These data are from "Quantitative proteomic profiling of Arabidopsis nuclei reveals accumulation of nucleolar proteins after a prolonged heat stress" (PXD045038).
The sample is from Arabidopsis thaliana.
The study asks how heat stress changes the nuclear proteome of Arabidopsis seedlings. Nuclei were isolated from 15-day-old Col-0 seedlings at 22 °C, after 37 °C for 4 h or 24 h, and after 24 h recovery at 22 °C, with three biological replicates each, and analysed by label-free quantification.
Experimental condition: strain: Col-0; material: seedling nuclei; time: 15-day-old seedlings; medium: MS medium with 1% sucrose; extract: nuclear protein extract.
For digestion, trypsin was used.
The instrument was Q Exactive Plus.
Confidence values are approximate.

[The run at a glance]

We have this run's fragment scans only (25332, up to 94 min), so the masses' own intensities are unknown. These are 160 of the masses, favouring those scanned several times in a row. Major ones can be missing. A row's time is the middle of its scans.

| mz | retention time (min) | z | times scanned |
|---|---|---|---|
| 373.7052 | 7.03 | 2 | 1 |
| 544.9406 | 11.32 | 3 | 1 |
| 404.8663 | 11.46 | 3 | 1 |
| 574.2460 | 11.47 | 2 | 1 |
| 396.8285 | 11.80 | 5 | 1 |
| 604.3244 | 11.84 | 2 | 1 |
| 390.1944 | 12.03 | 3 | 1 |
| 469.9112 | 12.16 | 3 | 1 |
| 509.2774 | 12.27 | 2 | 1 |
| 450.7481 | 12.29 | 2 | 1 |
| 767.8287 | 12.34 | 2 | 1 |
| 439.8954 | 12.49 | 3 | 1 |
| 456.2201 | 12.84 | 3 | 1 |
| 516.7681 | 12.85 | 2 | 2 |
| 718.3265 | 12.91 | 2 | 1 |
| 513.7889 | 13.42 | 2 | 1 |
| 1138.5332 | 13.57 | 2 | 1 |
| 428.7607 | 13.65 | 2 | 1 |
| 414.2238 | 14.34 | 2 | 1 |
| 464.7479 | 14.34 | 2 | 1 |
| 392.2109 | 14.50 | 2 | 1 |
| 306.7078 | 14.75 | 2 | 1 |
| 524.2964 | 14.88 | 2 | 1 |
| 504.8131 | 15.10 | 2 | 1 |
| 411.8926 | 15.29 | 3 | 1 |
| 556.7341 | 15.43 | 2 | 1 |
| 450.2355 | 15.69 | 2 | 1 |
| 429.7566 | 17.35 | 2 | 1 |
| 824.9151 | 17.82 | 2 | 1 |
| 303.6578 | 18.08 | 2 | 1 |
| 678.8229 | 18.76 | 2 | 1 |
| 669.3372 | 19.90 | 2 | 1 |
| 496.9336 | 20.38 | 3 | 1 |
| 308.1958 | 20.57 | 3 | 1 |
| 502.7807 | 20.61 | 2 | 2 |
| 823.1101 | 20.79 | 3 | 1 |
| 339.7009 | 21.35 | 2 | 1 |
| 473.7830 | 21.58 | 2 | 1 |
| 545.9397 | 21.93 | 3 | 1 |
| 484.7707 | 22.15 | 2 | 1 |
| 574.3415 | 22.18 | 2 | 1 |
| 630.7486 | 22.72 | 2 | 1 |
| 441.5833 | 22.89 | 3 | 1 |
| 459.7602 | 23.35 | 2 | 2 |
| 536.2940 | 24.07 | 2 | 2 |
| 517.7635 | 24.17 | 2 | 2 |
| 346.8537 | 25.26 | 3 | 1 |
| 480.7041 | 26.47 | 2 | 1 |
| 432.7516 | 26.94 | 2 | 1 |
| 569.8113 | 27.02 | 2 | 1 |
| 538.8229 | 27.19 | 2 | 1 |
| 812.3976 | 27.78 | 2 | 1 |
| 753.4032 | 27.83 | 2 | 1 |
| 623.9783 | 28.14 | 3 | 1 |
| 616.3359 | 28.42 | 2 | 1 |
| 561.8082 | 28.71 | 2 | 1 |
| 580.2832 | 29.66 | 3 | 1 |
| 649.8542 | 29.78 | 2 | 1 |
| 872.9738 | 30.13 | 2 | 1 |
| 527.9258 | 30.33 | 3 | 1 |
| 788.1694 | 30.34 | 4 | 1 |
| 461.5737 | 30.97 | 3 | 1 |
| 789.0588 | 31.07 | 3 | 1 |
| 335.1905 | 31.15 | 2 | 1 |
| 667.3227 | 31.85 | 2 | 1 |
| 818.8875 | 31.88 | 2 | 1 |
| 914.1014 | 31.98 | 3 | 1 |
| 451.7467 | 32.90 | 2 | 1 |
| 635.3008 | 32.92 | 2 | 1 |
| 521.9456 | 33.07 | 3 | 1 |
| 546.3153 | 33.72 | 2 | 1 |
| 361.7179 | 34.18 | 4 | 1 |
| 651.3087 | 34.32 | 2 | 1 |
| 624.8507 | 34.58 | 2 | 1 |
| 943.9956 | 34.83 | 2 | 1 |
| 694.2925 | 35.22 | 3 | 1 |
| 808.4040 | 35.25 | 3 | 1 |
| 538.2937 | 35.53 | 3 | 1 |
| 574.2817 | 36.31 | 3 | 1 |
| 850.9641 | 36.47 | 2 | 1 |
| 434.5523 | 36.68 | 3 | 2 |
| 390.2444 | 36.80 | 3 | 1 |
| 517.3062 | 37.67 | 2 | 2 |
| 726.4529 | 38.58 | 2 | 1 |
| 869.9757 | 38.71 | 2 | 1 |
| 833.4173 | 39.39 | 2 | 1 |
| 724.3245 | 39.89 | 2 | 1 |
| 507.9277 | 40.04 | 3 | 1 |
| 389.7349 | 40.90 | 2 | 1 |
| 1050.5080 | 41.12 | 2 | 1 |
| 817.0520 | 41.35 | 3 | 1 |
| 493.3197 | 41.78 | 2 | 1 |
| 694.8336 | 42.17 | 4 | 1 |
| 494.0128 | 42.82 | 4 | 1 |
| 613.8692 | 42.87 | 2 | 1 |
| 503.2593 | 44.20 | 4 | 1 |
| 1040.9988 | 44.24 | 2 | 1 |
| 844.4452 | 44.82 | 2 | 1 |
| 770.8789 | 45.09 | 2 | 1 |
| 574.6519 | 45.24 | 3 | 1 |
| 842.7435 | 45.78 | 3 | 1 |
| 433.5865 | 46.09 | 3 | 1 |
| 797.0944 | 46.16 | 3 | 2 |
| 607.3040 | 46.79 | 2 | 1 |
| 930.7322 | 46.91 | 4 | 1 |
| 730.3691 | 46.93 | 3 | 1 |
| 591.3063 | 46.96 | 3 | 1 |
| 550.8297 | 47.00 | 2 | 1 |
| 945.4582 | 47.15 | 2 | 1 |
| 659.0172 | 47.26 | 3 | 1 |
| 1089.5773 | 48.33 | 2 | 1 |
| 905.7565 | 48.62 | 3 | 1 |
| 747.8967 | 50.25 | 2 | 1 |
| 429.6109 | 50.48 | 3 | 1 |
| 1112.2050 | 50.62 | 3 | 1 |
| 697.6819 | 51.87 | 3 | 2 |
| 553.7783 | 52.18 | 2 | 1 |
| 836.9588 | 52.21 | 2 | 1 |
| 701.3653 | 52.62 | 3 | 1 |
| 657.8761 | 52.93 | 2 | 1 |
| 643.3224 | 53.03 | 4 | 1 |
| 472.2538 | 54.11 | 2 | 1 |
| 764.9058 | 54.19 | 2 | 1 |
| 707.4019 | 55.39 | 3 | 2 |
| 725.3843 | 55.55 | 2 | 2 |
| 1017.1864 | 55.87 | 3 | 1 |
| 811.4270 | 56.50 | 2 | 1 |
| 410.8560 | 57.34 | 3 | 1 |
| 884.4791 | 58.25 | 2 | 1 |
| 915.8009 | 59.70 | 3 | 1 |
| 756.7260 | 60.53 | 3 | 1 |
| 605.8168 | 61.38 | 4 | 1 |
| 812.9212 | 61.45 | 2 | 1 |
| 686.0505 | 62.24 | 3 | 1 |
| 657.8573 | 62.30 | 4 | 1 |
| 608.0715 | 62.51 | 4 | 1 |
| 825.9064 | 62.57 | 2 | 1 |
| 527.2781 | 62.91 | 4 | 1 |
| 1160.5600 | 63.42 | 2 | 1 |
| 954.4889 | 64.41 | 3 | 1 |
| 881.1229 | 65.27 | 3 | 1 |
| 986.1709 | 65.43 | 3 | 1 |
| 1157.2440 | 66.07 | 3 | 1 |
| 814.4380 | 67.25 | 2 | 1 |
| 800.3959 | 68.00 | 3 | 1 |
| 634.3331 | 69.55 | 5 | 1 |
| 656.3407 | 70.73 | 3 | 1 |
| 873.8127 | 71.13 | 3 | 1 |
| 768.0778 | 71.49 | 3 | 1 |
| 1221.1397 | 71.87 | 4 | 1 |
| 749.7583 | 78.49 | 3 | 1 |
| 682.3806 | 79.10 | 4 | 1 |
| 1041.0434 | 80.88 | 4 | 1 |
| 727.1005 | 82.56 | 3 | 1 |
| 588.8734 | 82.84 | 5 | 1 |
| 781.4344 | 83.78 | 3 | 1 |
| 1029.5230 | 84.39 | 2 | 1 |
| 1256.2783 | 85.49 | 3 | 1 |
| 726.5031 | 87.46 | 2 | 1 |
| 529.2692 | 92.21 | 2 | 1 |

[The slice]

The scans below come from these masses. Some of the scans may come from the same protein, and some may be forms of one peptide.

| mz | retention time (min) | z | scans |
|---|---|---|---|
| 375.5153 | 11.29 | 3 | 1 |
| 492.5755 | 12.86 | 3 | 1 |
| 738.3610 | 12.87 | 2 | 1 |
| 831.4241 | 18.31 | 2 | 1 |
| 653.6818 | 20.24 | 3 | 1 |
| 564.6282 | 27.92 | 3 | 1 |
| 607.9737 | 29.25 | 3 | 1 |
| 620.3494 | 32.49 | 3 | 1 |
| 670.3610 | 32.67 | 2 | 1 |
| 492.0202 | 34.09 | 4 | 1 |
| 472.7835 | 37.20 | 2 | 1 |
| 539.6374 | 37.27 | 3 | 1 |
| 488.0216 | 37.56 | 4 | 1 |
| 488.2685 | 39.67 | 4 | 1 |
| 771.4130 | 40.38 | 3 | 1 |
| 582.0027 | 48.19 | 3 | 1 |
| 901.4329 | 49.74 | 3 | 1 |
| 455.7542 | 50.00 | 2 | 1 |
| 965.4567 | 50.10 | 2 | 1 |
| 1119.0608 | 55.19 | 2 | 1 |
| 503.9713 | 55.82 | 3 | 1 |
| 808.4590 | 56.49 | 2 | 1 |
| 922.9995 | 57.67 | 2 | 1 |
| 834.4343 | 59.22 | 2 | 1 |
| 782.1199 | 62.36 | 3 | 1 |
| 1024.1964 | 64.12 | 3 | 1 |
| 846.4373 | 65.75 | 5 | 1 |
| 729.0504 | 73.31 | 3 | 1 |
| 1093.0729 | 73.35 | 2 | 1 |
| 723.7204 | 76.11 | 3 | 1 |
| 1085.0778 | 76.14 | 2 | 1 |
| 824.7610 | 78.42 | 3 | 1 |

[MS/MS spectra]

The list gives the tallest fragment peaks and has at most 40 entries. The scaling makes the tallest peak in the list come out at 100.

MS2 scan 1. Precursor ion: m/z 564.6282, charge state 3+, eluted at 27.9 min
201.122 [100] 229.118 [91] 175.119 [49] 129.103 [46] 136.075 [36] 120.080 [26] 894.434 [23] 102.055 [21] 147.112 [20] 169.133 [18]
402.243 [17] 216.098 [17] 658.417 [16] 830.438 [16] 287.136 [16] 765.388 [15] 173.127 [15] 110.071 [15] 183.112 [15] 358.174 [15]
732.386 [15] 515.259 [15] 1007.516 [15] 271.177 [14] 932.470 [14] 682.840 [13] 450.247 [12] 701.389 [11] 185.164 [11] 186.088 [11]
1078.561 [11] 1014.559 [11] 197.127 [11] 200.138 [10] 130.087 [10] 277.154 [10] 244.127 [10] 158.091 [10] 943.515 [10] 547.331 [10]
Top hit: VEVTNAAIESLDKM[+15.9949]R
Posterior probability: 99%
Protein: Phragmoplastin DRP1A (DRP1A, P42697)
Ion assignments:
102.055	immonium E
158.091	y1-NH3
175.119	y1
186.088	int. NA
201.122	a2
216.098	int. TN
229.118	b2
244.127	int. DK
287.136	int. TNA
358.174	int. TNAA
450.247	y3
682.840	y12^2
701.389	y6-CH4SO
732.386	y13^2
765.388	y6
830.438	y7-CH4SO
894.434	y7
943.515	y8-CH4SO
1007.516	y8
1014.559	y9-CH4SO
1078.561	y9

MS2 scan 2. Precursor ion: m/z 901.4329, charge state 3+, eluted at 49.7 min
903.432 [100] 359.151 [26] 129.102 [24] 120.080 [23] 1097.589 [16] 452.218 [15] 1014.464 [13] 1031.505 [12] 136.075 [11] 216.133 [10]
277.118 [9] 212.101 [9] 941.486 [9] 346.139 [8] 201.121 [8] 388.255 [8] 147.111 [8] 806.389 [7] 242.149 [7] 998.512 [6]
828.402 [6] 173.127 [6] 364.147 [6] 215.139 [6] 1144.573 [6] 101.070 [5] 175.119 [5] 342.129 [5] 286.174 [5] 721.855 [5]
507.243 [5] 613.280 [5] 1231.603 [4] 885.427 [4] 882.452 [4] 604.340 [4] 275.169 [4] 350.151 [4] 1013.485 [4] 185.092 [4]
Top hit: no peptide assigned

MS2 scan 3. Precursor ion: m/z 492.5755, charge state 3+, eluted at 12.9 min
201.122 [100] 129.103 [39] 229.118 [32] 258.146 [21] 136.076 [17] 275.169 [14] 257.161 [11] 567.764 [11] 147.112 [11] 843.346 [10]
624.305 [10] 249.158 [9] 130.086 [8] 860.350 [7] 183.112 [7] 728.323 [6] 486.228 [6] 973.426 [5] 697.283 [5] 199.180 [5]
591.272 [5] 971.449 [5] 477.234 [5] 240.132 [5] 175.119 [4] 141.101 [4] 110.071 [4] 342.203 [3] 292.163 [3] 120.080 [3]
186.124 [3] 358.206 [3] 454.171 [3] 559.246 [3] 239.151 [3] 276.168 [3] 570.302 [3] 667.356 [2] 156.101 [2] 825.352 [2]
Top hit: DLLYKDHNSDQK
Posterior probability: 99%
Protein: Mitochondrial outer membrane protein porin 1 (VDAC1, Q9SRH5)
Ion assignments:
110.071	immonium H
129.103	y1-H2O
130.086	y1-NH3
136.076	immonium Y
147.112	y1
201.122	a2
229.118	b2
257.161	y2-H2O
258.146	y2-NH3
275.169	y2
292.163	int. YK
342.203	b3
477.234	y4
486.228	y8^2
559.246	y9-NH3^2
567.764	y9^2
591.272	y5
624.305	y10^2
728.323	y6
825.352	y7-H2O
843.346	y7
971.449	y8

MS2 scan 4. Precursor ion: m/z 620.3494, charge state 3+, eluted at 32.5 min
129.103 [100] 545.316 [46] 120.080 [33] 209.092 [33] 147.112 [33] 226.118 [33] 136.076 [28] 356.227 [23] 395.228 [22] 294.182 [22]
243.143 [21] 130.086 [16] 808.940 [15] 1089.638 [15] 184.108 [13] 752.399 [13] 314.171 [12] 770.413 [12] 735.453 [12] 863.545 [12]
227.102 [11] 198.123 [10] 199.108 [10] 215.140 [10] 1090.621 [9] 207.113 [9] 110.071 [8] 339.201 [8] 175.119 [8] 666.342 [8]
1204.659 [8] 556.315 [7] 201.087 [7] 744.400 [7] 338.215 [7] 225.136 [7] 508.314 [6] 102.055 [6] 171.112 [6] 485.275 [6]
Top hit: NKIEAVDPEKNLITFK
Posterior probability: 99%
Protein: MLP-like protein 43 (MLP43, Q9SSK5)
Ion assignments:
102.055	immonium E
120.080	immonium F
129.103	y1-H2O
130.086	y1-NH3
147.112	y1
171.112	int. AV
199.108	int. PE-CO
201.087	int. EA
209.092	int. PE-H2O
215.140	int. IT
225.136	b2-H2O
226.118	b2-NH3
227.102	int. PE
243.143	b2
294.182	y2
314.171	int. IEA
338.215	b3-H2O
339.201	b3-NH3
356.227	b3
395.228	y3
485.275	b4
508.314	y4
545.316	y9^2
556.315	b5
735.453	y6
752.399	y13^2
770.413	b7
808.940	y14^2
863.545	y7
1089.638	y9
1204.659	y10

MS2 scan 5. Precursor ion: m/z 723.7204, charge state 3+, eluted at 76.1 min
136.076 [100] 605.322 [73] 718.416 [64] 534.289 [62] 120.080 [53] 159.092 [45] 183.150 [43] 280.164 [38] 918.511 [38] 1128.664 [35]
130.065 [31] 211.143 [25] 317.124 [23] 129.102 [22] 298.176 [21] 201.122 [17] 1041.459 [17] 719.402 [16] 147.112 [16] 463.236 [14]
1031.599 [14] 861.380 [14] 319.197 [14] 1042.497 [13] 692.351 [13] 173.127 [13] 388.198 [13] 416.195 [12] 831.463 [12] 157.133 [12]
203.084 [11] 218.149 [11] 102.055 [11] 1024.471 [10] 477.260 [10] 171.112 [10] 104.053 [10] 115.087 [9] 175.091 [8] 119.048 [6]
Top hit: MANVYLWYPLSIIAGGTTAK
Posterior probability: 99%
Protein: Protein HHL1, chloroplastic (HHL1, Q8LDL0)
Ion assignments:
104.053	immonium M
129.102	y1-H2O
136.076	immonium Y
147.112	y1
159.092	immonium W
175.091	a2
183.150	int. PL-CO
201.122	y2-NH3
203.084	b2
211.143	int. PL
218.149	y2
280.164	int. PLS-H2O
298.176	int. PLS
317.124	b3
319.197	y3
388.198	a4
416.195	b4
463.236	int. YLW
477.260	y5
534.289	y6
605.322	y7
692.351	b6
718.416	y8
861.380	b7-NH3
918.511	y10
1024.471	b8-NH3
1031.599	y11
1128.664	y12

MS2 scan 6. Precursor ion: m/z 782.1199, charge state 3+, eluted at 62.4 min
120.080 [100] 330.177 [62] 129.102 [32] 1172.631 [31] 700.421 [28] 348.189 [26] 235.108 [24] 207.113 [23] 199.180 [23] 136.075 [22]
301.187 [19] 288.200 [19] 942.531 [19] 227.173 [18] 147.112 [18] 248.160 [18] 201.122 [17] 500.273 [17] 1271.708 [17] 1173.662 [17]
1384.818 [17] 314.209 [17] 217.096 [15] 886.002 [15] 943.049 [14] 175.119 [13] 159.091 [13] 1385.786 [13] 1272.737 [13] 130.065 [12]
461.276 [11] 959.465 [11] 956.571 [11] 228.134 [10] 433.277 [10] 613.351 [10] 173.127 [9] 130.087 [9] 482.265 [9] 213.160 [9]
Top hit: FSLLLADTVLVTDQKPELLTK
Posterior probability: 99%
Protein: FACT complex subunit SPT16 (SPT16, O82491)
Ion assignments:
120.080	immonium F
129.102	y1-H2O
130.087	y1-NH3
147.112	y1
173.127	int. SL-CO
199.180	int. LL-CO
201.122	int. SL
207.113	a2
213.160	int. VL
217.096	b2-H2O
227.173	int. LL
235.108	b2
248.160	y2
314.209	int. SLL
330.177	b3-H2O
348.189	b3
433.277	a4
461.276	b4
700.421	y6
886.002	y16^2
942.531	y17^2
956.571	y8
1172.631	y10
1271.708	y11
1384.818	y12

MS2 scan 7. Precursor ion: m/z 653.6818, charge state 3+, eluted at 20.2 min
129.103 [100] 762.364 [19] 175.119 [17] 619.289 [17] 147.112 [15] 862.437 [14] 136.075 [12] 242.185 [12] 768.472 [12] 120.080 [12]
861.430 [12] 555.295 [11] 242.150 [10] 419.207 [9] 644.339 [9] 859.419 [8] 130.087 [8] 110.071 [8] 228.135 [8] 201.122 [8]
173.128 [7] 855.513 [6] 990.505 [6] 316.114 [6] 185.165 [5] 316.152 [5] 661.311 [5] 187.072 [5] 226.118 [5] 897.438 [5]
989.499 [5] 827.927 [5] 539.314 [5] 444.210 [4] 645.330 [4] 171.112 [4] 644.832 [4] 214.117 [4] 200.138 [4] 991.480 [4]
Top hit: LKGEEVLTKDNIAEPM[+15.9949]R
Posterior probability: 90%
Protein: Signal recognition particle subunit SRP54, chloroplastic (FFC, P37107)
Ion assignments:
175.119	y1
242.185	b2
419.207	y3
619.289	y5
859.419	y15^2
897.438	y8-CH4SO
Likely interfering peptide: SDIQVTVEEER [z=2] - b3 316.152, b4 444.210, y6 762.364, y7 861.430

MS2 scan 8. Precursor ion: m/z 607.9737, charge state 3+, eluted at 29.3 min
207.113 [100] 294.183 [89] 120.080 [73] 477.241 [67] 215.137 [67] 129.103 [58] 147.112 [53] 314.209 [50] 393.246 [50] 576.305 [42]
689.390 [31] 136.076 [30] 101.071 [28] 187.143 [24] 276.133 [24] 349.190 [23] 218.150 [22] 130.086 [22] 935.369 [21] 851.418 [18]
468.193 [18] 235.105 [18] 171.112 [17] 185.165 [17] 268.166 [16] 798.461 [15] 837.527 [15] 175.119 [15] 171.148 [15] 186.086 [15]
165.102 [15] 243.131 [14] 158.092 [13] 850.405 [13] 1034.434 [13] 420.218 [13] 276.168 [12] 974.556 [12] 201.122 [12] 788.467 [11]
Top hit: M[+15.9949]DKNSIDDVVLVGGSTR
Posterior probability: 99%
Protein: Heat shock 70 kDa protein 3 (HSP70-3, O65719)
Ion assignments:
158.092	y1-NH3
175.119	y1
276.168	y2
420.218	y4
468.193	b8^2
477.241	y5
576.305	y6
689.390	y7
788.467	y8
935.369	b8
1034.434	b9

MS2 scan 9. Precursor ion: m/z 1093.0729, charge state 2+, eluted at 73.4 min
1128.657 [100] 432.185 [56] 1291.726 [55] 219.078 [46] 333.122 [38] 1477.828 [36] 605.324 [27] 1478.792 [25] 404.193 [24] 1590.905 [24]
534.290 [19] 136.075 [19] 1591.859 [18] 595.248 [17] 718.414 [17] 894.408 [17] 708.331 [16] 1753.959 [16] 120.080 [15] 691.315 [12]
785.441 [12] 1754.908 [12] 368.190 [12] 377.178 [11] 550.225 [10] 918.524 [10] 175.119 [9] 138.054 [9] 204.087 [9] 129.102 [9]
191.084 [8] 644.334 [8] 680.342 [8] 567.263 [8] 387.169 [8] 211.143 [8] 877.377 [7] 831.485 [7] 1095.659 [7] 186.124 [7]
Relative to scan 5, the neutral mass is about 15.99 Da heavier. Shared peaks include that scan's y6, y7, y8, y10 and y12. Moved by the same mass: that scan's b2 to 219.078, b3 to 333.122, b4 to 432.185, b6 to 708.331.
Top hit: M[+15.9949]ANVYLWYPLSIIAGGTTAK
Posterior probability: 99%
Protein: Protein HHL1, chloroplastic (HHL1, Q8LDL0)
Ion assignments:
129.102	y1-H2O
136.075	immonium Y
191.084	a2
211.143	int. PL
219.078	b2
333.122	b3
368.190	b4-CH4SO
404.193	a4
432.185	b4
534.290	y6
595.248	b5
605.324	y7
680.342	a6
691.315	b6-NH3
708.331	b6
718.414	y8
831.485	y9
877.377	b7-NH3
894.408	b7
918.524	y10
1128.657	y12
1291.726	y13
1477.828	y14
1590.905	y15
1753.959	y16

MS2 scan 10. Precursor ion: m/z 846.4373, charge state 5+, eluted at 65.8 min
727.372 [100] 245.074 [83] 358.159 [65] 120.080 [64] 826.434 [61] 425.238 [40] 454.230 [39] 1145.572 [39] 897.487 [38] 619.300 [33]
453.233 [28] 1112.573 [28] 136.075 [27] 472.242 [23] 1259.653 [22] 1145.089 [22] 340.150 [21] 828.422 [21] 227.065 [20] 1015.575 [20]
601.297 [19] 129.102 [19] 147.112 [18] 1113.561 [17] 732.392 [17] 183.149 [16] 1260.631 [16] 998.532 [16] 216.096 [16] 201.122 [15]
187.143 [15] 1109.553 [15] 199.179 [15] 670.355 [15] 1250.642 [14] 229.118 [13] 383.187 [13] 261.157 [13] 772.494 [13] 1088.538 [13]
Top hit: EDLIASLTVNDKGDLLNASYYHIVNPLFNTAVGAEVSHK
Posterior probability: 90%
Protein: Mitochondrial outer membrane protein porin 1 (VDAC1, Q9SRH5)
Ion assignments:
120.080	immonium F
129.102	y1-H2O
136.075	immonium Y
147.112	y1
201.122	int. SL
216.096	int. NT
227.065	b2-H2O
229.118	int. DL
245.074	b2
340.150	b3-H2O
358.159	b3
453.233	b4-H2O
670.355	y6
727.372	y7
826.434	y8
897.487	y9
998.532	y10
1112.573	y11
1259.653	y12

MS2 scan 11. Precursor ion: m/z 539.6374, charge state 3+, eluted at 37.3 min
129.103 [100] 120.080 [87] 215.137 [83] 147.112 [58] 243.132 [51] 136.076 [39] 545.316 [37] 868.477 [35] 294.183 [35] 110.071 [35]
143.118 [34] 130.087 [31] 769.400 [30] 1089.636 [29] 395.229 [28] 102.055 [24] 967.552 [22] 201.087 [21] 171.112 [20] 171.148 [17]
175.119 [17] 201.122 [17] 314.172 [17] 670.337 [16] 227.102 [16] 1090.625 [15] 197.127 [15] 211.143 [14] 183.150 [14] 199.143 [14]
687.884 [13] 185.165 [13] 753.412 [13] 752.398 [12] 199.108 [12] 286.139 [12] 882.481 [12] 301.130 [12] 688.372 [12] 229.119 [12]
Against scan 4, the neutral mass is about 242.14 Da lighter. The peaks in common include scan 4's y1, y2, y3, y9, y9^2 and y13^2. Moved by the same mass, divided by the ion's charge: scan 4's b4 to 243.132 (b2 here), b5 to 314.172 (b3 here), y14^2 to 687.884 (y12^2 here).
Top hit: IEAVDPEKNLITFK
Posterior probability: 99%
Protein: MLP-like protein 43 (MLP43, Q9SSK5)
Ion assignments:
102.055	immonium E
120.080	immonium F
129.103	y1-H2O
130.087	y1-NH3
143.118	int. AV-CO
147.112	y1
171.112	int. AV
199.108	int. PE-CO
201.087	int. EA
215.137	a2
227.102	int. PE
243.132	b2
286.139	int. AVD
294.183	y2
314.172	b3
395.229	y3
545.316	y9^2
687.884	y12^2
752.398	y13^2
1089.636	y9

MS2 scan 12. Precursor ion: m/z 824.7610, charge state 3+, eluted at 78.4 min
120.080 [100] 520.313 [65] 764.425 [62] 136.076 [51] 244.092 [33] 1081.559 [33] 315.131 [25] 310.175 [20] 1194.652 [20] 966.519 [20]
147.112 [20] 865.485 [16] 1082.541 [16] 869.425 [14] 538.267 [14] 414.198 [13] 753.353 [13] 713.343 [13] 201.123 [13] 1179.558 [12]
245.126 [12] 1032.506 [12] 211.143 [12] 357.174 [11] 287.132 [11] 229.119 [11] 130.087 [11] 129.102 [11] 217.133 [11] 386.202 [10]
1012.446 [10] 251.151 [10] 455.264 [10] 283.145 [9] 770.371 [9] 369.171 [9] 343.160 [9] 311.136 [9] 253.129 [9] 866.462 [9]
Top hit: AGDAVDALGVYFVLDTTPFPLYK
Posterior probability: 99%
Protein: Jacalin-related lectin 22 (JAL22, O80950)
Ion assignments:
120.080	immonium F
129.102	y1-H2O
130.087	y1-NH3
136.076	immonium Y
147.112	y1
201.123	int. LD-CO
211.143	int. PL
217.133	int. PF-CO
229.119	int. LD
244.092	b3
245.126	int. PF
283.145	int. YF-CO
287.132	a4
310.175	y2
311.136	int. YF
315.131	b4
343.160	int. GDAV
357.174	int. AVDA
386.202	a5
414.198	b5
455.264	int. PFPL
520.313	y4
713.343	b8
764.425	y6
770.371	b9
865.485	y7
869.425	b10
966.519	y8
1032.506	b11
1081.559	y9
1179.558	b12
1194.652	y10

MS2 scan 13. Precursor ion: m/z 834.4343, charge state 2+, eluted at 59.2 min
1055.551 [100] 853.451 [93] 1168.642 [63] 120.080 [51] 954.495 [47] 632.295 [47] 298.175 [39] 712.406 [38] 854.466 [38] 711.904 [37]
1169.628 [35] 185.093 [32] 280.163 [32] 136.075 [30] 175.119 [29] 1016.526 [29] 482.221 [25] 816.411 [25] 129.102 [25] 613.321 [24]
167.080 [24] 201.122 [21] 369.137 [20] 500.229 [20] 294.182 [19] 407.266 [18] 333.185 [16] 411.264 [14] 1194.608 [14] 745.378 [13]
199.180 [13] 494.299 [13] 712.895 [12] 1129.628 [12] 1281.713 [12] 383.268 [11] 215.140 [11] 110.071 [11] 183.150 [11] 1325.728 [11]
Top hit: SDPSLLTTPSLSFFR
Posterior probability: 90%
Protein: FAM10 family protein At4g22670 (At4g22670, Q93YR3)
Ion assignments:
120.080	immonium F
167.080	int. PS-H2O
175.119	y1
185.093	int. PS
201.122	int. SL
215.140	int. LT
280.163	int. PSL-H2O
298.175	int. PSL
369.137	b4-H2O
482.221	b5-H2O
500.229	b5
613.321	b6
853.451	y7
954.495	y8
1055.551	y9
1168.642	y10
1281.713	y11

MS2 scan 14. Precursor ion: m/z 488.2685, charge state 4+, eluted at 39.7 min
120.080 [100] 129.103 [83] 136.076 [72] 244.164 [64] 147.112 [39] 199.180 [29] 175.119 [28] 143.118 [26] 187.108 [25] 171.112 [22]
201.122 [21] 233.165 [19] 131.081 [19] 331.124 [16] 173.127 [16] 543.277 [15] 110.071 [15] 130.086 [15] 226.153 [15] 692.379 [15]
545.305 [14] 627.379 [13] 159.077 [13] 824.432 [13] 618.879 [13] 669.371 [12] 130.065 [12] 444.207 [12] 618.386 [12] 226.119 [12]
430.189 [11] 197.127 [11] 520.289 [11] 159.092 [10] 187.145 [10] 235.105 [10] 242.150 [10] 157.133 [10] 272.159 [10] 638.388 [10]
Top hit: VN[+0.9840]SAGIASALIQHEWKPK
Posterior probability: 85%
Protein: Mitochondrial outer membrane protein porin 1 (VDAC1, Q9SRH5)
Ion assignments:
110.071	immonium H
129.103	y1-H2O
130.086	y1-NH3
147.112	y1
159.092	immonium W
187.108	a2
226.153	y2-H2O
242.150	int. AGI
244.164	y2
272.159	int. IAS
331.124	int. N[+0.9840]SAG
430.189	b5
543.277	b6
669.371	y5-H2O
824.432	y6

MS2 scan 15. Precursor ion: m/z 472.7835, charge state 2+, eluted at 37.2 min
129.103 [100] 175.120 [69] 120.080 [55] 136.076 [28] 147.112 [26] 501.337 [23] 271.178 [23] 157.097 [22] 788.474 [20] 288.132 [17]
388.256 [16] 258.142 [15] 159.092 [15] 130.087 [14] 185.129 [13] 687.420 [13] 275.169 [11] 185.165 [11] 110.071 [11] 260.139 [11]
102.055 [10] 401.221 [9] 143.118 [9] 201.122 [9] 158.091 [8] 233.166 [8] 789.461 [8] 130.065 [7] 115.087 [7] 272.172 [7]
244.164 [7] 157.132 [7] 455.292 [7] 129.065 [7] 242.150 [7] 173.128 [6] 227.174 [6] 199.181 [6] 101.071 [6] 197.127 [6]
Top hit: GVTWLLQK
Posterior probability: 99%
Protein: Nuclear transport factor 2 domain-containing protein (At1g71480, A0A654EN51)
Ion assignments:
101.071	immonium Q
129.103	a2
130.087	y1-NH3
147.112	y1
157.097	b2
159.092	immonium W
173.128	int. VT-CO
199.181	int. LL-CO
201.122	int. VT
227.174	int. LL
242.150	int. LQ
258.142	b3
260.139	int. TW-CO
275.169	y2
288.132	int. TW
388.256	y3
401.221	int. TWL
501.337	y4
687.420	y5
788.474	y6

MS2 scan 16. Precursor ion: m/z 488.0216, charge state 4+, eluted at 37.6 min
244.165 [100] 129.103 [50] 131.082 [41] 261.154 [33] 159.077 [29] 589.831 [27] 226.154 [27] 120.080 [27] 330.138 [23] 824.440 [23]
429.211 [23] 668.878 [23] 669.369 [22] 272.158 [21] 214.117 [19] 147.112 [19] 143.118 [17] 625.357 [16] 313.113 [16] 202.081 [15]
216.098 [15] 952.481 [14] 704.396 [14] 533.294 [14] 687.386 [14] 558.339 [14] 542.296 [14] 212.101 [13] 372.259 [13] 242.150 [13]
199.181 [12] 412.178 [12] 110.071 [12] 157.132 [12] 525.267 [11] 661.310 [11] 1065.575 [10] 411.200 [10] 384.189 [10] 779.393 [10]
Relative to scan 14, this peptide measures about 0.99 Da lighter. Shared peaks include that scan's y1, y2 and y6. Moved by the same mass: scan 14's b5 to 429.211, b6 to 542.296.
Top hit: VNSAGIASALIQHEWKPK
Posterior probability: 99%
Protein: Mitochondrial outer membrane protein porin 1 (VDAC1, Q9SRH5)
Ion assignments:
110.071	immonium H
129.103	y1-H2O
131.082	int. SA-CO
147.112	y1
159.077	int. SA
202.081	int. NS
214.117	b2
216.098	int. SAG
226.154	y2-H2O
242.150	int. IQ
244.165	y2
272.158	int. IAS
330.138	int. NSAG
372.259	y3
411.200	b5-H2O
412.178	b5-NH3
429.211	b5
525.267	b6-NH3
533.294	y8^2
542.296	b6
558.339	y4
589.831	y9^2
625.357	y10^2
668.878	y11^2
669.369	y5-H2O
687.386	y5
704.396	y12^2
824.440	y6
952.481	y7
1065.575	y8

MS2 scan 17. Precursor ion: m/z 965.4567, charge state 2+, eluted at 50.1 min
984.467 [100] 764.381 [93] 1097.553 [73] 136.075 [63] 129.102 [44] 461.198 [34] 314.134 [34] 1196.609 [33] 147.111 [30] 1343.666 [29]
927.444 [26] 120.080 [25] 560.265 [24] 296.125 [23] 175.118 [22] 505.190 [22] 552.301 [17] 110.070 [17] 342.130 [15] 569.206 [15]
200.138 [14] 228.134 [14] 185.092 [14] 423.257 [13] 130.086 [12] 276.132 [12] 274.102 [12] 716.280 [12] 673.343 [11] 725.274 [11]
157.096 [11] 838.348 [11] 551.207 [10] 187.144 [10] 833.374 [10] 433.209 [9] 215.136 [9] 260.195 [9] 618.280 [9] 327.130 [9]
Top hit: GDTPSEFVLGYPDEYIK
Posterior probability: 99%
Protein: Jacalin-related lectin 22 (JAL22, O80950)
Ion assignments:
120.080	immonium F
129.102	y1-H2O
130.086	y1-NH3
136.075	immonium Y
147.111	y1
157.096	int. PS-CO
185.092	int. PS
260.195	y2
274.102	b3
296.125	int. DTP-H2O
314.134	int. DTP
342.130	int. PDE
423.257	y3
461.198	int. PSEF
505.190	int. YPDE
552.301	y4
560.265	int. PSEFV
716.280	b7-H2O
764.381	y6
833.374	b8
927.444	y7
984.467	y8
1097.553	y9
1196.609	y10
1343.666	y11

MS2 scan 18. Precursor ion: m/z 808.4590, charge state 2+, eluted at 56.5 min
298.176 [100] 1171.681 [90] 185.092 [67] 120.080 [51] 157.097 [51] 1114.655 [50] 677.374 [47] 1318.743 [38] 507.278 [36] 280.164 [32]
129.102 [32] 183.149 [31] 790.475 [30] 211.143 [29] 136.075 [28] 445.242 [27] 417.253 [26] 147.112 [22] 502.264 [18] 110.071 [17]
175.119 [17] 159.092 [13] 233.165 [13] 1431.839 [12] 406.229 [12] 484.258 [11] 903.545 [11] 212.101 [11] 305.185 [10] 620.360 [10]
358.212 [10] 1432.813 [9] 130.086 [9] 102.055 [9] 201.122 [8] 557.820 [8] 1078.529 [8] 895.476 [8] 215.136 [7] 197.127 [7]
Top hit: SPLFGPNLLGITTGTK
Posterior probability: 99%
Protein: Jacalin-related lectin 22 (JAL22, O80950) (or a close relative)
Ion assignments:
120.080	immonium F
129.102	y1-H2O
130.086	y1-NH3
147.112	y1
157.097	a2
183.149	int. PL-CO
185.092	b2
211.143	int. PL
212.101	int. PN
280.164	b3-H2O
298.176	b3
305.185	y3
358.212	int. PLF
406.229	y4
445.242	b4
484.258	b5-H2O
502.264	b5
507.278	y5
557.820	y11^2
620.360	y6
677.374	y7
790.475	y8
903.545	y9
1114.655	y11
1171.681	y12
1318.743	y13
1431.839	y14

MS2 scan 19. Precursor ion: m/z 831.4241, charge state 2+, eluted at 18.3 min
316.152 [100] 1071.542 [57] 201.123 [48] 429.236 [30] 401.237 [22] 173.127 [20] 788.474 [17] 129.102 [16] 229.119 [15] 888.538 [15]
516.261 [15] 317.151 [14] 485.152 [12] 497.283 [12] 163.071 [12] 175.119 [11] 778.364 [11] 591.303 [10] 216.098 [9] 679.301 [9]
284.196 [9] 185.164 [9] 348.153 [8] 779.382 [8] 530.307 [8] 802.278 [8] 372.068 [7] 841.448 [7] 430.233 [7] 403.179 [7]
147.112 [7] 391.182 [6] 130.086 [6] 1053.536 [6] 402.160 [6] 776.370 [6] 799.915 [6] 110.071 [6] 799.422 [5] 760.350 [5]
Top hit: SQADINKNVDM[+15.9949]IAAR
Posterior probability: 60%
Protein: Phragmoplastin DRP1A (DRP1A, P42697), if the peptide is right
Ion assignments:
175.119	y1
216.098	b2
402.160	b4
779.382	y14-NH3^2
799.422	p-CH4SO^2
841.448	y8-CH4SO

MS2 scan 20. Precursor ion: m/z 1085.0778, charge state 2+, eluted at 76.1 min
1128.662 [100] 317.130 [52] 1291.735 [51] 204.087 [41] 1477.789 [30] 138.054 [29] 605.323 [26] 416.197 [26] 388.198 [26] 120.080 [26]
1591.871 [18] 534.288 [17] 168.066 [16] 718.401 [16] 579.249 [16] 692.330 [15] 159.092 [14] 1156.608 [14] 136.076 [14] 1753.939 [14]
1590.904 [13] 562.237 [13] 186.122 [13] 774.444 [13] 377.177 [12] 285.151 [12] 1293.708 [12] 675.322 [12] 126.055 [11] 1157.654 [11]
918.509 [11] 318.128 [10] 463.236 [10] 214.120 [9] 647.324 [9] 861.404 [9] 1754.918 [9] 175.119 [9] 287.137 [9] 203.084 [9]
Same neutral mass as scan 5, in a different charge state and at about the same time. Shared peaks include that scan's b2, b3, b4, y6, y7, y8, y10 and y12.
Top hit: MANVYLWYPLSIIAGGTTAK
Posterior probability: 99%
Protein: Protein HHL1, chloroplastic (HHL1, Q8LDL0)
Ion assignments:
136.076	immonium Y
159.092	immonium W
186.122	int. NV-CO
203.084	b2
214.120	int. NV
287.137	int. AGGT
317.130	b3
388.198	a4
416.197	b4
463.236	int. YLW
534.288	y6
562.237	b5-NH3
579.249	b5
605.323	y7
675.322	b6-NH3
718.401	y8
861.404	b7-NH3
918.509	y10
1128.662	y12
1291.735	y13
1477.789	y14
1590.904	y15
1753.939	y16

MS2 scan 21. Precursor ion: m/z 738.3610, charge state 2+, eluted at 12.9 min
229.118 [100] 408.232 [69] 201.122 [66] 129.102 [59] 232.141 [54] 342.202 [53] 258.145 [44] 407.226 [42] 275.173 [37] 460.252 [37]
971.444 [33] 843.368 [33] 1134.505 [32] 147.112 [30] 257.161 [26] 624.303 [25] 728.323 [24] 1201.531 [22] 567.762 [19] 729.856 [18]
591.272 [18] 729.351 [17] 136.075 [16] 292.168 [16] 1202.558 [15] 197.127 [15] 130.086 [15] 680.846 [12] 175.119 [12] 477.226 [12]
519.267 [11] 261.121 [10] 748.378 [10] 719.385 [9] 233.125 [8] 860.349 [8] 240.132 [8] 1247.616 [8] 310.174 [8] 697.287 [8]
Same neutral mass as scan 3, in a different charge state and at about the same time. Shared peaks include scan 3's y1, y2, y4, y5, y6, y8, y9^2 and y10^2.
Top hit: DLLYKDHNSDQK
Posterior probability: 99%
Protein: Mitochondrial outer membrane protein porin 1 (VDAC1, Q9SRH5)
Ion assignments:
129.102	y1-H2O
130.086	y1-NH3
136.075	immonium Y
147.112	y1
201.122	a2
229.118	b2
257.161	y2-H2O
258.145	y2-NH3
275.173	y2
292.168	int. YK
342.202	b3
477.226	y4
567.762	y9^2
591.272	y5
624.303	y10^2
680.846	y11^2
728.323	y6
729.351	p-H2O^2
729.856	p-NH3^2
748.378	b6
843.368	y7
971.444	y8
1134.505	y9
1201.531	b10
1247.616	y10

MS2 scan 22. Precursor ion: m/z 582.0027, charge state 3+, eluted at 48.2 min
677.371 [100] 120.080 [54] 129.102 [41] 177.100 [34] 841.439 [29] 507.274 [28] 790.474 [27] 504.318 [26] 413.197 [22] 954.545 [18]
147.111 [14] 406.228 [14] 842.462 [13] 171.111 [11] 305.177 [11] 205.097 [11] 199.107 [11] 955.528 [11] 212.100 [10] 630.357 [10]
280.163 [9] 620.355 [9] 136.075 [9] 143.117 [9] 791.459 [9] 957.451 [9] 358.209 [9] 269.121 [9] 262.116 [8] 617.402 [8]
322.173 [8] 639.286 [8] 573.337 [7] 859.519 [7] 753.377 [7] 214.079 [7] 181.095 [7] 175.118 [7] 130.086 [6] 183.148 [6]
Relative to scan 18, the neutral mass is about 128.08 Da heavier. Shared peaks include scan 18's y1, y3, y4, y5, y6, y7 and y8. Shifted by that mass: that scan's b4 to 573.337 (b5 here), b5 to 630.357 (b6 here).
Top hit: KSPLFGPNLLGITTGTK
Posterior probability: 99%
Protein: Jacalin-related lectin 22 (JAL22, O80950) (or a close relative)
Ion assignments:
120.080	immonium F
129.102	y1-H2O
130.086	y1-NH3
143.117	int. LG-CO
147.111	y1
171.111	int. LG
177.100	int. FG-CO
199.107	b2-NH3
205.097	int. FG
212.100	int. PN
269.121	int. GPN
305.177	y3
358.209	int. PLF
406.228	y4
507.274	y5
573.337	b5
620.355	y6
630.357	b6
677.371	y7
790.474	y8
841.439	b8
954.545	b9

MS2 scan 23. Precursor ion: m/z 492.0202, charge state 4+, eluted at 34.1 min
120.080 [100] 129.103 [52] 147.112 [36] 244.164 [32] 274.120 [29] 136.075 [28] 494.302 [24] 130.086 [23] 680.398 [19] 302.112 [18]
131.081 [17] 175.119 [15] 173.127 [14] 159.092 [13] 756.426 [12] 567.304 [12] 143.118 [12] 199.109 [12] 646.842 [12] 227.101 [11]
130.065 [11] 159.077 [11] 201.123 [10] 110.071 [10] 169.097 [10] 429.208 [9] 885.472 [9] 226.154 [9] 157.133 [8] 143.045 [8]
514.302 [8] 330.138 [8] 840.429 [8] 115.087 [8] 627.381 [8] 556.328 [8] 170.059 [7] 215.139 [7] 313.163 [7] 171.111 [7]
Top hit: VNSAGIASALIQHEW[+15.9949]KPK
Posterior probability: 30%
Could also be: KSAKPGGRPFGGPPGDRQR - 15%; VNSAGIASALIQH[+15.9949]EWKPK - 5%
Protein: Mitochondrial outer membrane protein porin 1 (VDAC1, Q9SRH5), if the peptide is right
Ion assignments, assuming the first:
110.071	immonium H
129.103	y1-H2O
130.086	y1-NH3
147.112	y1
159.092	immonium W
226.154	y2-H2O
244.164	y2
429.208	b5
556.328	y4-H2O
840.429	y6

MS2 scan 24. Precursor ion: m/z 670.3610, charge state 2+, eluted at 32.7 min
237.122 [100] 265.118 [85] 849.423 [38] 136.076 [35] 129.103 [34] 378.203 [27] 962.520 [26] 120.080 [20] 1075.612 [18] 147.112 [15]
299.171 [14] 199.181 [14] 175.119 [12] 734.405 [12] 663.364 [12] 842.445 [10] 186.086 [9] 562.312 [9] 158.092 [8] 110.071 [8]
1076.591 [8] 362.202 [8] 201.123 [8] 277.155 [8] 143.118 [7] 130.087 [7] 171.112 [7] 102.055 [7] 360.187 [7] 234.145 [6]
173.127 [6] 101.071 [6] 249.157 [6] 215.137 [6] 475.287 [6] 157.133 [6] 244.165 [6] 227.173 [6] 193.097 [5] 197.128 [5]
Top hit: TYLIDATSLQSK
Posterior probability: 99%
Protein: FACT complex subunit SPT16 (SPT16, O82491)
Ion assignments:
101.071	immonium Q
129.103	y1-H2O
130.087	y1-NH3
136.076	immonium Y
147.112	y1
173.127	int. SL-CO
199.181	int. LI-CO
201.123	int. SL
227.173	int. LI
234.145	y2
237.122	a2
265.118	b2
277.155	int. YL
360.187	b3-H2O
362.202	y3
378.203	b3
475.287	y4
562.312	y5
663.364	y6
734.405	y7
849.423	y8
962.520	y9
1075.612	y10

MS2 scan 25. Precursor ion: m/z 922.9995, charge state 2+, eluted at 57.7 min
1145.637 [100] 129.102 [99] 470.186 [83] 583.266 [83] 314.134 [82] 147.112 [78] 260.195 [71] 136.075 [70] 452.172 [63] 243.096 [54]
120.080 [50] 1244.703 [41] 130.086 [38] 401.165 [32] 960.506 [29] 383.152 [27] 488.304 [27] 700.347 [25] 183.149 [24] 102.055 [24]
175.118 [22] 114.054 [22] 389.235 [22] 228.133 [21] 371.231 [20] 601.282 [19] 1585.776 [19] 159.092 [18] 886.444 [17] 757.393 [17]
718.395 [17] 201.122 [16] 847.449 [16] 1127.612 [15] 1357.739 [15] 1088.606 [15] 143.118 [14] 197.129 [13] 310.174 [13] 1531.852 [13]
Top hit: [+42.0106]-AEASSLVGKLETEVEIK
Posterior probability: 99%
Protein: MLP-like protein 43 (MLP43, Q9SSK5)
Ion assignments:
102.055	immonium E
114.054	b1
129.102	y1-H2O
130.086	y1-NH3
147.112	y1
201.122	int. SL
243.096	b2
260.195	y2
314.134	b3
371.231	y3-H2O
383.152	b4-H2O
389.235	y3
401.165	b4
470.186	b5-H2O
488.304	y4
583.266	b6-H2O
601.282	b6
700.347	b7
718.395	y6
847.449	y7
960.506	y8
1088.606	y9
1127.612	y10-H2O
1145.637	y10
1244.703	y11
1531.852	y14
1585.776	b15

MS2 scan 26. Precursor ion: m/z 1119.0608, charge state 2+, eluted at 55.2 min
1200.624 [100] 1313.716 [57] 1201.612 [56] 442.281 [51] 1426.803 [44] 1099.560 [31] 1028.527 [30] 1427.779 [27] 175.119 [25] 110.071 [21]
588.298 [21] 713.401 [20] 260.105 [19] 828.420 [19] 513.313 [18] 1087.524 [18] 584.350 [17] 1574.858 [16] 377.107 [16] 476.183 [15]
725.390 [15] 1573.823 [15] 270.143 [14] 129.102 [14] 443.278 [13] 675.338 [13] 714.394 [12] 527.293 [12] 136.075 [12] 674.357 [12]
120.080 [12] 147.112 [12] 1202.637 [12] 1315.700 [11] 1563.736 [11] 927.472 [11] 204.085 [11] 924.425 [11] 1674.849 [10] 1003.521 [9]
Top hit: VC[+57.0215]TDSTFLITATVDEAAPGLR
Posterior probability: 99%
Protein: Mitochondrial outer membrane protein porin 1 (VDAC1, Q9SRH5)
Ion assignments:
120.080	immonium F
175.119	y1
260.105	b2
442.281	y4
476.183	b4
513.313	y5
584.350	y6
713.401	y7
828.420	y8
924.425	b8
927.472	y9
1028.527	y10
1099.560	y11
1200.624	y12
1313.716	y13
1426.803	y14

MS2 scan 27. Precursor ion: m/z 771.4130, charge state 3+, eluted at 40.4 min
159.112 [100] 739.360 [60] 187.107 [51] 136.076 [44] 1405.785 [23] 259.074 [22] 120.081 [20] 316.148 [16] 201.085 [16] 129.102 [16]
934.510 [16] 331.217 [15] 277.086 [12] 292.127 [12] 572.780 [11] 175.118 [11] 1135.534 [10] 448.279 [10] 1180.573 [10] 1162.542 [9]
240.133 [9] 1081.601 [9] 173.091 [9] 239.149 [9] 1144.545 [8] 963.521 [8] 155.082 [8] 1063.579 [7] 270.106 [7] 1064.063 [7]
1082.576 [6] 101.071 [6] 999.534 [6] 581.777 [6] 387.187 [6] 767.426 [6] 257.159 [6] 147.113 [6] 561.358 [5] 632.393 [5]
Top hit: SVEATYQKPNIFSNTAITSLK
Posterior probability: 99%
Protein: Jacalin-related lectin 22 (JAL22, O80950)
Ion assignments:
101.071	immonium Q
120.081	immonium F
129.102	y1-H2O
136.076	immonium Y
147.113	y1
155.082	int. AT-H2O
159.112	a2
173.091	int. AT
187.107	b2
201.085	int. EA
257.159	int. QK
292.127	int. YQ
316.148	b3
387.187	b4
448.279	y4
561.358	y5
632.393	y6
767.426	y14^2
934.510	y9
963.521	y17^2
1063.579	y19^2
1081.601	y10
1405.785	y13

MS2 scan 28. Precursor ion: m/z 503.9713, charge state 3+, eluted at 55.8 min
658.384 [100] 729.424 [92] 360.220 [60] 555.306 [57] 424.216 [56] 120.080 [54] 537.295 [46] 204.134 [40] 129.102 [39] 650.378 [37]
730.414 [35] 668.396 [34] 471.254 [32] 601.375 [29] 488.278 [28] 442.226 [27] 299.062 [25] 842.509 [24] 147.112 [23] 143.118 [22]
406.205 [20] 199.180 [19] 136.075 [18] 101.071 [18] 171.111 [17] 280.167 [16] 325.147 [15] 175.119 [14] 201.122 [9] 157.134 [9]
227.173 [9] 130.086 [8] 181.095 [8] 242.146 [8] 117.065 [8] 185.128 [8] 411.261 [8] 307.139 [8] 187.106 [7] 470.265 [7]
Top hit: SGPTVILLAGLQGVGK
Posterior probability: 99%
Protein: Signal recognition particle subunit SRP54, chloroplastic (FFC, P37107)
Ion assignments:
101.071	immonium Q
117.065	a2
129.102	y1-H2O
130.086	y1-NH3
143.118	int. GL-CO
147.112	y1
157.134	int. LA-CO
171.111	int. GL
185.128	int. LA
187.106	y2-NH3
199.180	int. IL-CO
201.122	int. TV
204.134	y2
227.173	int. IL
242.146	int. LQ
325.147	b4-H2O
360.220	y4
424.216	b5-H2O
442.226	b5
471.254	y5-NH3
488.278	y5
537.295	b6-H2O
555.306	b6
601.375	y6
650.378	b7-H2O
658.384	y7
668.396	b7
729.424	y8
842.509	y9

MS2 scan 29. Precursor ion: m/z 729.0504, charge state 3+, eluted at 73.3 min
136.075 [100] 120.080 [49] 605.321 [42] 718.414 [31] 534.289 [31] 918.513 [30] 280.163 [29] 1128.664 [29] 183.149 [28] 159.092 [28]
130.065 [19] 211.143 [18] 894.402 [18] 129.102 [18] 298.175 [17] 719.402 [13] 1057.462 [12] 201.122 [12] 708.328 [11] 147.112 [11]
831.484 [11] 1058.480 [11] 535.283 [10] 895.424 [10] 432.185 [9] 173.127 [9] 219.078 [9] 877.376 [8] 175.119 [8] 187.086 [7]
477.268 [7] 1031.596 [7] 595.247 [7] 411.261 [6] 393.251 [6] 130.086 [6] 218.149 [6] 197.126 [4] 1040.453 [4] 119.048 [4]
Same neutral mass as scan 9, at another charge and at about the same time. The peaks in common include that scan's b6, b7, y6, y7, y8, y9, y10 and y12.
Top hit: M[+15.9949]ANVYLWYPLSIIAGGTTAK
Posterior probability: 99%
Protein: Protein HHL1, chloroplastic (HHL1, Q8LDL0)
Ion assignments:
129.102	y1-H2O
130.086	y1-NH3
136.075	immonium Y
147.112	y1
159.092	immonium W
183.149	int. PL-CO
201.122	y2-NH3
211.143	int. PL
218.149	y2
219.078	b2
280.163	int. PLS-H2O
298.175	int. PLS
432.185	b4
477.268	y5
534.289	y6
595.247	b5
605.321	y7
708.328	b6
718.414	y8
831.484	y9
877.376	b7-NH3
894.402	b7
918.513	y10
1031.596	y11
1040.453	b8-NH3
1057.462	b8
1128.664	y12

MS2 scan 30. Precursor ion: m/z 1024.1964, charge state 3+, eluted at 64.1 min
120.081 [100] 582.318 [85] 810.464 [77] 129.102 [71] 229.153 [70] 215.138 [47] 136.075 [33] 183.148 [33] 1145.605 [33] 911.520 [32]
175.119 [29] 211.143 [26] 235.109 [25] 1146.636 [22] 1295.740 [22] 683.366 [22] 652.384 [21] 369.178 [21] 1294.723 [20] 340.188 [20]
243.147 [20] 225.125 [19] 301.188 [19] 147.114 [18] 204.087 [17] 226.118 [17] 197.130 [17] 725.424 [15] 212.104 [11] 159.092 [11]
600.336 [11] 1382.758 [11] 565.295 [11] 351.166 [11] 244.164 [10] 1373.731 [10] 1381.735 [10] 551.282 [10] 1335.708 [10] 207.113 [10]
Top hit: ELGSLSLTDKESIFSGNFSFTPLENKPL
Posterior probability: 60%
Protein: hypothetical protein (At5g51220, A0A178U764), if the peptide is right
Ion assignments:
120.081	immonium F
207.113	int. FS-CO
211.143	y2-H2O
215.138	a2
225.125	b2-H2O
229.153	y2
235.109	int. FS
243.147	int. NK
340.188	int. PLE
369.178	b4-H2O
582.318	y5-H2O
600.336	y5
810.464	y7
911.520	y8
1145.605	y10
1373.731	b13

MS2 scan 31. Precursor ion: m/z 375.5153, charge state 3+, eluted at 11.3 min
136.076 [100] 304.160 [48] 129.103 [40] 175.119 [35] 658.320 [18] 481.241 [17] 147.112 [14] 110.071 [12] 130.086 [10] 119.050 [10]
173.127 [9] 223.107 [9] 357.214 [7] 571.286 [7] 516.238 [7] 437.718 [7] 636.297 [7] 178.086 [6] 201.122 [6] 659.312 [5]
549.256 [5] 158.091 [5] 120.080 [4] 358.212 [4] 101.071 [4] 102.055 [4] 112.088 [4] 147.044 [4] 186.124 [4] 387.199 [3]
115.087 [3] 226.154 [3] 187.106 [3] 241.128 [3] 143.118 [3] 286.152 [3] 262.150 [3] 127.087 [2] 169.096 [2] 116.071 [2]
Top hit: YSTTRPDER
Posterior probability: 95%
Protein: FACT complex subunit SPT16 (SPT16, O82491)
Ion assignments:
102.055	immonium E
112.088	immonium R-NH3
136.076	immonium Y
158.091	y1-NH3
175.119	y1
223.107	a2
286.152	y2-H2O
304.160	y2
387.199	y6^2
437.718	y7^2
481.241	y8^2
516.238	y4

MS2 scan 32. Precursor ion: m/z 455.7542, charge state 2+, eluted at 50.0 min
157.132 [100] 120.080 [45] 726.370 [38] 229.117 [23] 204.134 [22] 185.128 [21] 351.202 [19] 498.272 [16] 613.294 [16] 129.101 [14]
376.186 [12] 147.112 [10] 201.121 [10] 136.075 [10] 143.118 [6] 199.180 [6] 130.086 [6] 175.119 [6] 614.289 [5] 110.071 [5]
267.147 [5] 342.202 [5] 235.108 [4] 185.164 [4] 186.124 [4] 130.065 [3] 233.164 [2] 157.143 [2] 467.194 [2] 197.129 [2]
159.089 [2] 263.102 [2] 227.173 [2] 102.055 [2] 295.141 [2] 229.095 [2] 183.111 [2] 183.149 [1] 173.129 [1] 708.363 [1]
Top hit: AILDFFGK
Posterior probability: 99%
Protein: Nuclear transport factor 2 domain-containing protein (At1g71480, A0A654EN51)
Ion assignments:
120.080	immonium F
129.101	y1-H2O
130.086	y1-NH3
147.112	y1
157.132	a2
185.128	b2
186.124	y2-H2O
201.121	int. LD-CO
204.134	y2
229.117	int. LD
235.108	int. DF-CO
263.102	int. DF
267.147	int. FF-CO
295.141	int. FF
342.202	int. ILD
351.202	y3
376.186	int. LDF
467.194	int. DFFG
498.272	y4
613.294	y5
708.363	y6-H2O
726.370	y6

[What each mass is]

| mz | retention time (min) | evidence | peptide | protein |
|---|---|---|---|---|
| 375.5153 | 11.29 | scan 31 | YSTTRPDER | SPT16 |
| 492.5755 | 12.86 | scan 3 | DLLYKDHNSDQK | VDAC1 |
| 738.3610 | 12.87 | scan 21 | DLLYKDHNSDQK | VDAC1 |
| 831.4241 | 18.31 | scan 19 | SQADINKNVDM[+15.9949]IAAR (uncertain) | DRP1A, if the peptide is right |
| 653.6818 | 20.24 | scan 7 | LKGEEVLTKDNIAEPM[+15.9949]R | FFC |
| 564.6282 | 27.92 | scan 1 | VEVTNAAIESLDKM[+15.9949]R | DRP1A |
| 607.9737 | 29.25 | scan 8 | M[+15.9949]DKNSIDDVVLVGGSTR | HSP70-3 |
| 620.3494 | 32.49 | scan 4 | NKIEAVDPEKNLITFK | MLP43 |
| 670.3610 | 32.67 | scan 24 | TYLIDATSLQSK | SPT16 |
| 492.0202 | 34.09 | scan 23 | VNSAGIASALIQHEW[+15.9949]KPK (only a guess) | VDAC1, if the peptide is right |
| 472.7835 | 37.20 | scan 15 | GVTWLLQK | Nuclear transport factor 2 domain-containing protein (A0A654EN51) |
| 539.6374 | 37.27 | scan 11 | IEAVDPEKNLITFK | MLP43 |
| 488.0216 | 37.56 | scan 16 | VNSAGIASALIQHEWKPK | VDAC1 |
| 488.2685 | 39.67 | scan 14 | VN[+0.9840]SAGIASALIQHEWKPK | VDAC1 |
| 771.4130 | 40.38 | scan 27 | SVEATYQKPNIFSNTAITSLK | JAL22 |
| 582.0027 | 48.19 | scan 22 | KSPLFGPNLLGITTGTK | JAL22 (or a close relative) |
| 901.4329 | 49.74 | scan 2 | unlabelled | - |
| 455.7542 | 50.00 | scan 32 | AILDFFGK | Nuclear transport factor 2 domain-containing protein (A0A654EN51) |
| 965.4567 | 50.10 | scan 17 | GDTPSEFVLGYPDEYIK | JAL22 |
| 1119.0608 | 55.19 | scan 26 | VC[+57.0215]TDSTFLITATVDEAAPGLR | VDAC1 |
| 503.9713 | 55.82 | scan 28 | SGPTVILLAGLQGVGK | FFC |
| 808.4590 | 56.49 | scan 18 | SPLFGPNLLGITTGTK | JAL22 (or a close relative) |
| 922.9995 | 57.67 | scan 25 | [+42.0106]-AEASSLVGKLETEVEIK | MLP43 |
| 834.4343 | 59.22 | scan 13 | SDPSLLTTPSLSFFR | At4g22670 |
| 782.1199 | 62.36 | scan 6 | FSLLLADTVLVTDQKPELLTK | SPT16 |
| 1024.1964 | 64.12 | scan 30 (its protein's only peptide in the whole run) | ELGSLSLTDKESIFSGNFSFTPLENKPL (uncertain) | hypothetical protein (A0A178U764), if the peptide is right (rests on one peptide) |
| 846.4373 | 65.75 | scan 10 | EDLIASLTVNDKGDLLNASYYHIVNPLFNTAVGAEVSHK | VDAC1 |
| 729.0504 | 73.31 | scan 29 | M[+15.9949]ANVYLWYPLSIIAGGTTAK | HHL1 |
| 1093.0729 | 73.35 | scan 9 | M[+15.9949]ANVYLWYPLSIIAGGTTAK | HHL1 |
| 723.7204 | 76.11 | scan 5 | MANVYLWYPLSIIAGGTTAK | HHL1 |
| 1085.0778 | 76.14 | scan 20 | MANVYLWYPLSIIAGGTTAK | HHL1 |
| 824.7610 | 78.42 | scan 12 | AGDAVDALGVYFVLDTTPFPLYK | JAL22 |

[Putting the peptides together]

- Scans 3, 10, 14, 16, 21 and 26: 4 peptides of Mitochondrial outer membrane protein porin 1 (VDAC1, Q9SRH5). These scans cover residues 17-28, 71-91, 167-205 and 231-248 of its 276 residues. Scan 23 may belong here too.
- Scans 4, 11 and 25: 3 peptides of MLP-like protein 43 (MLP43, Q9SSK5). These scans cover residues 2-18 and 75-90 of its 158 residues.
- Scans 6, 24 and 31: 3 peptides of FACT complex subunit SPT16 (SPT16, O82491). These scans cover residues 318-329, 428-448 and 708-716 of its 1074 residues.
- Scans 7 and 28: 2 peptides of Signal recognition particle subunit SRP54, chloroplastic (FFC, P37107). These scans cover residues 92-108 and 174-189 of its 564 residues.
- Scans 12, 17, 18, 22 and 27: 5 peptides of Jacalin-related lectin 22 (JAL22, O80950). These scans cover residues 107-123, 140-162 and 216-253 of its 458 residues. 2 of the peptides could also come from a close relative.
- Scans 15 and 32: 2 peptides of Nuclear transport factor 2 domain-containing protein (At1g71480, A0A654EN51). These scans cover residues 114-121 and 201-208 of its 216 residues.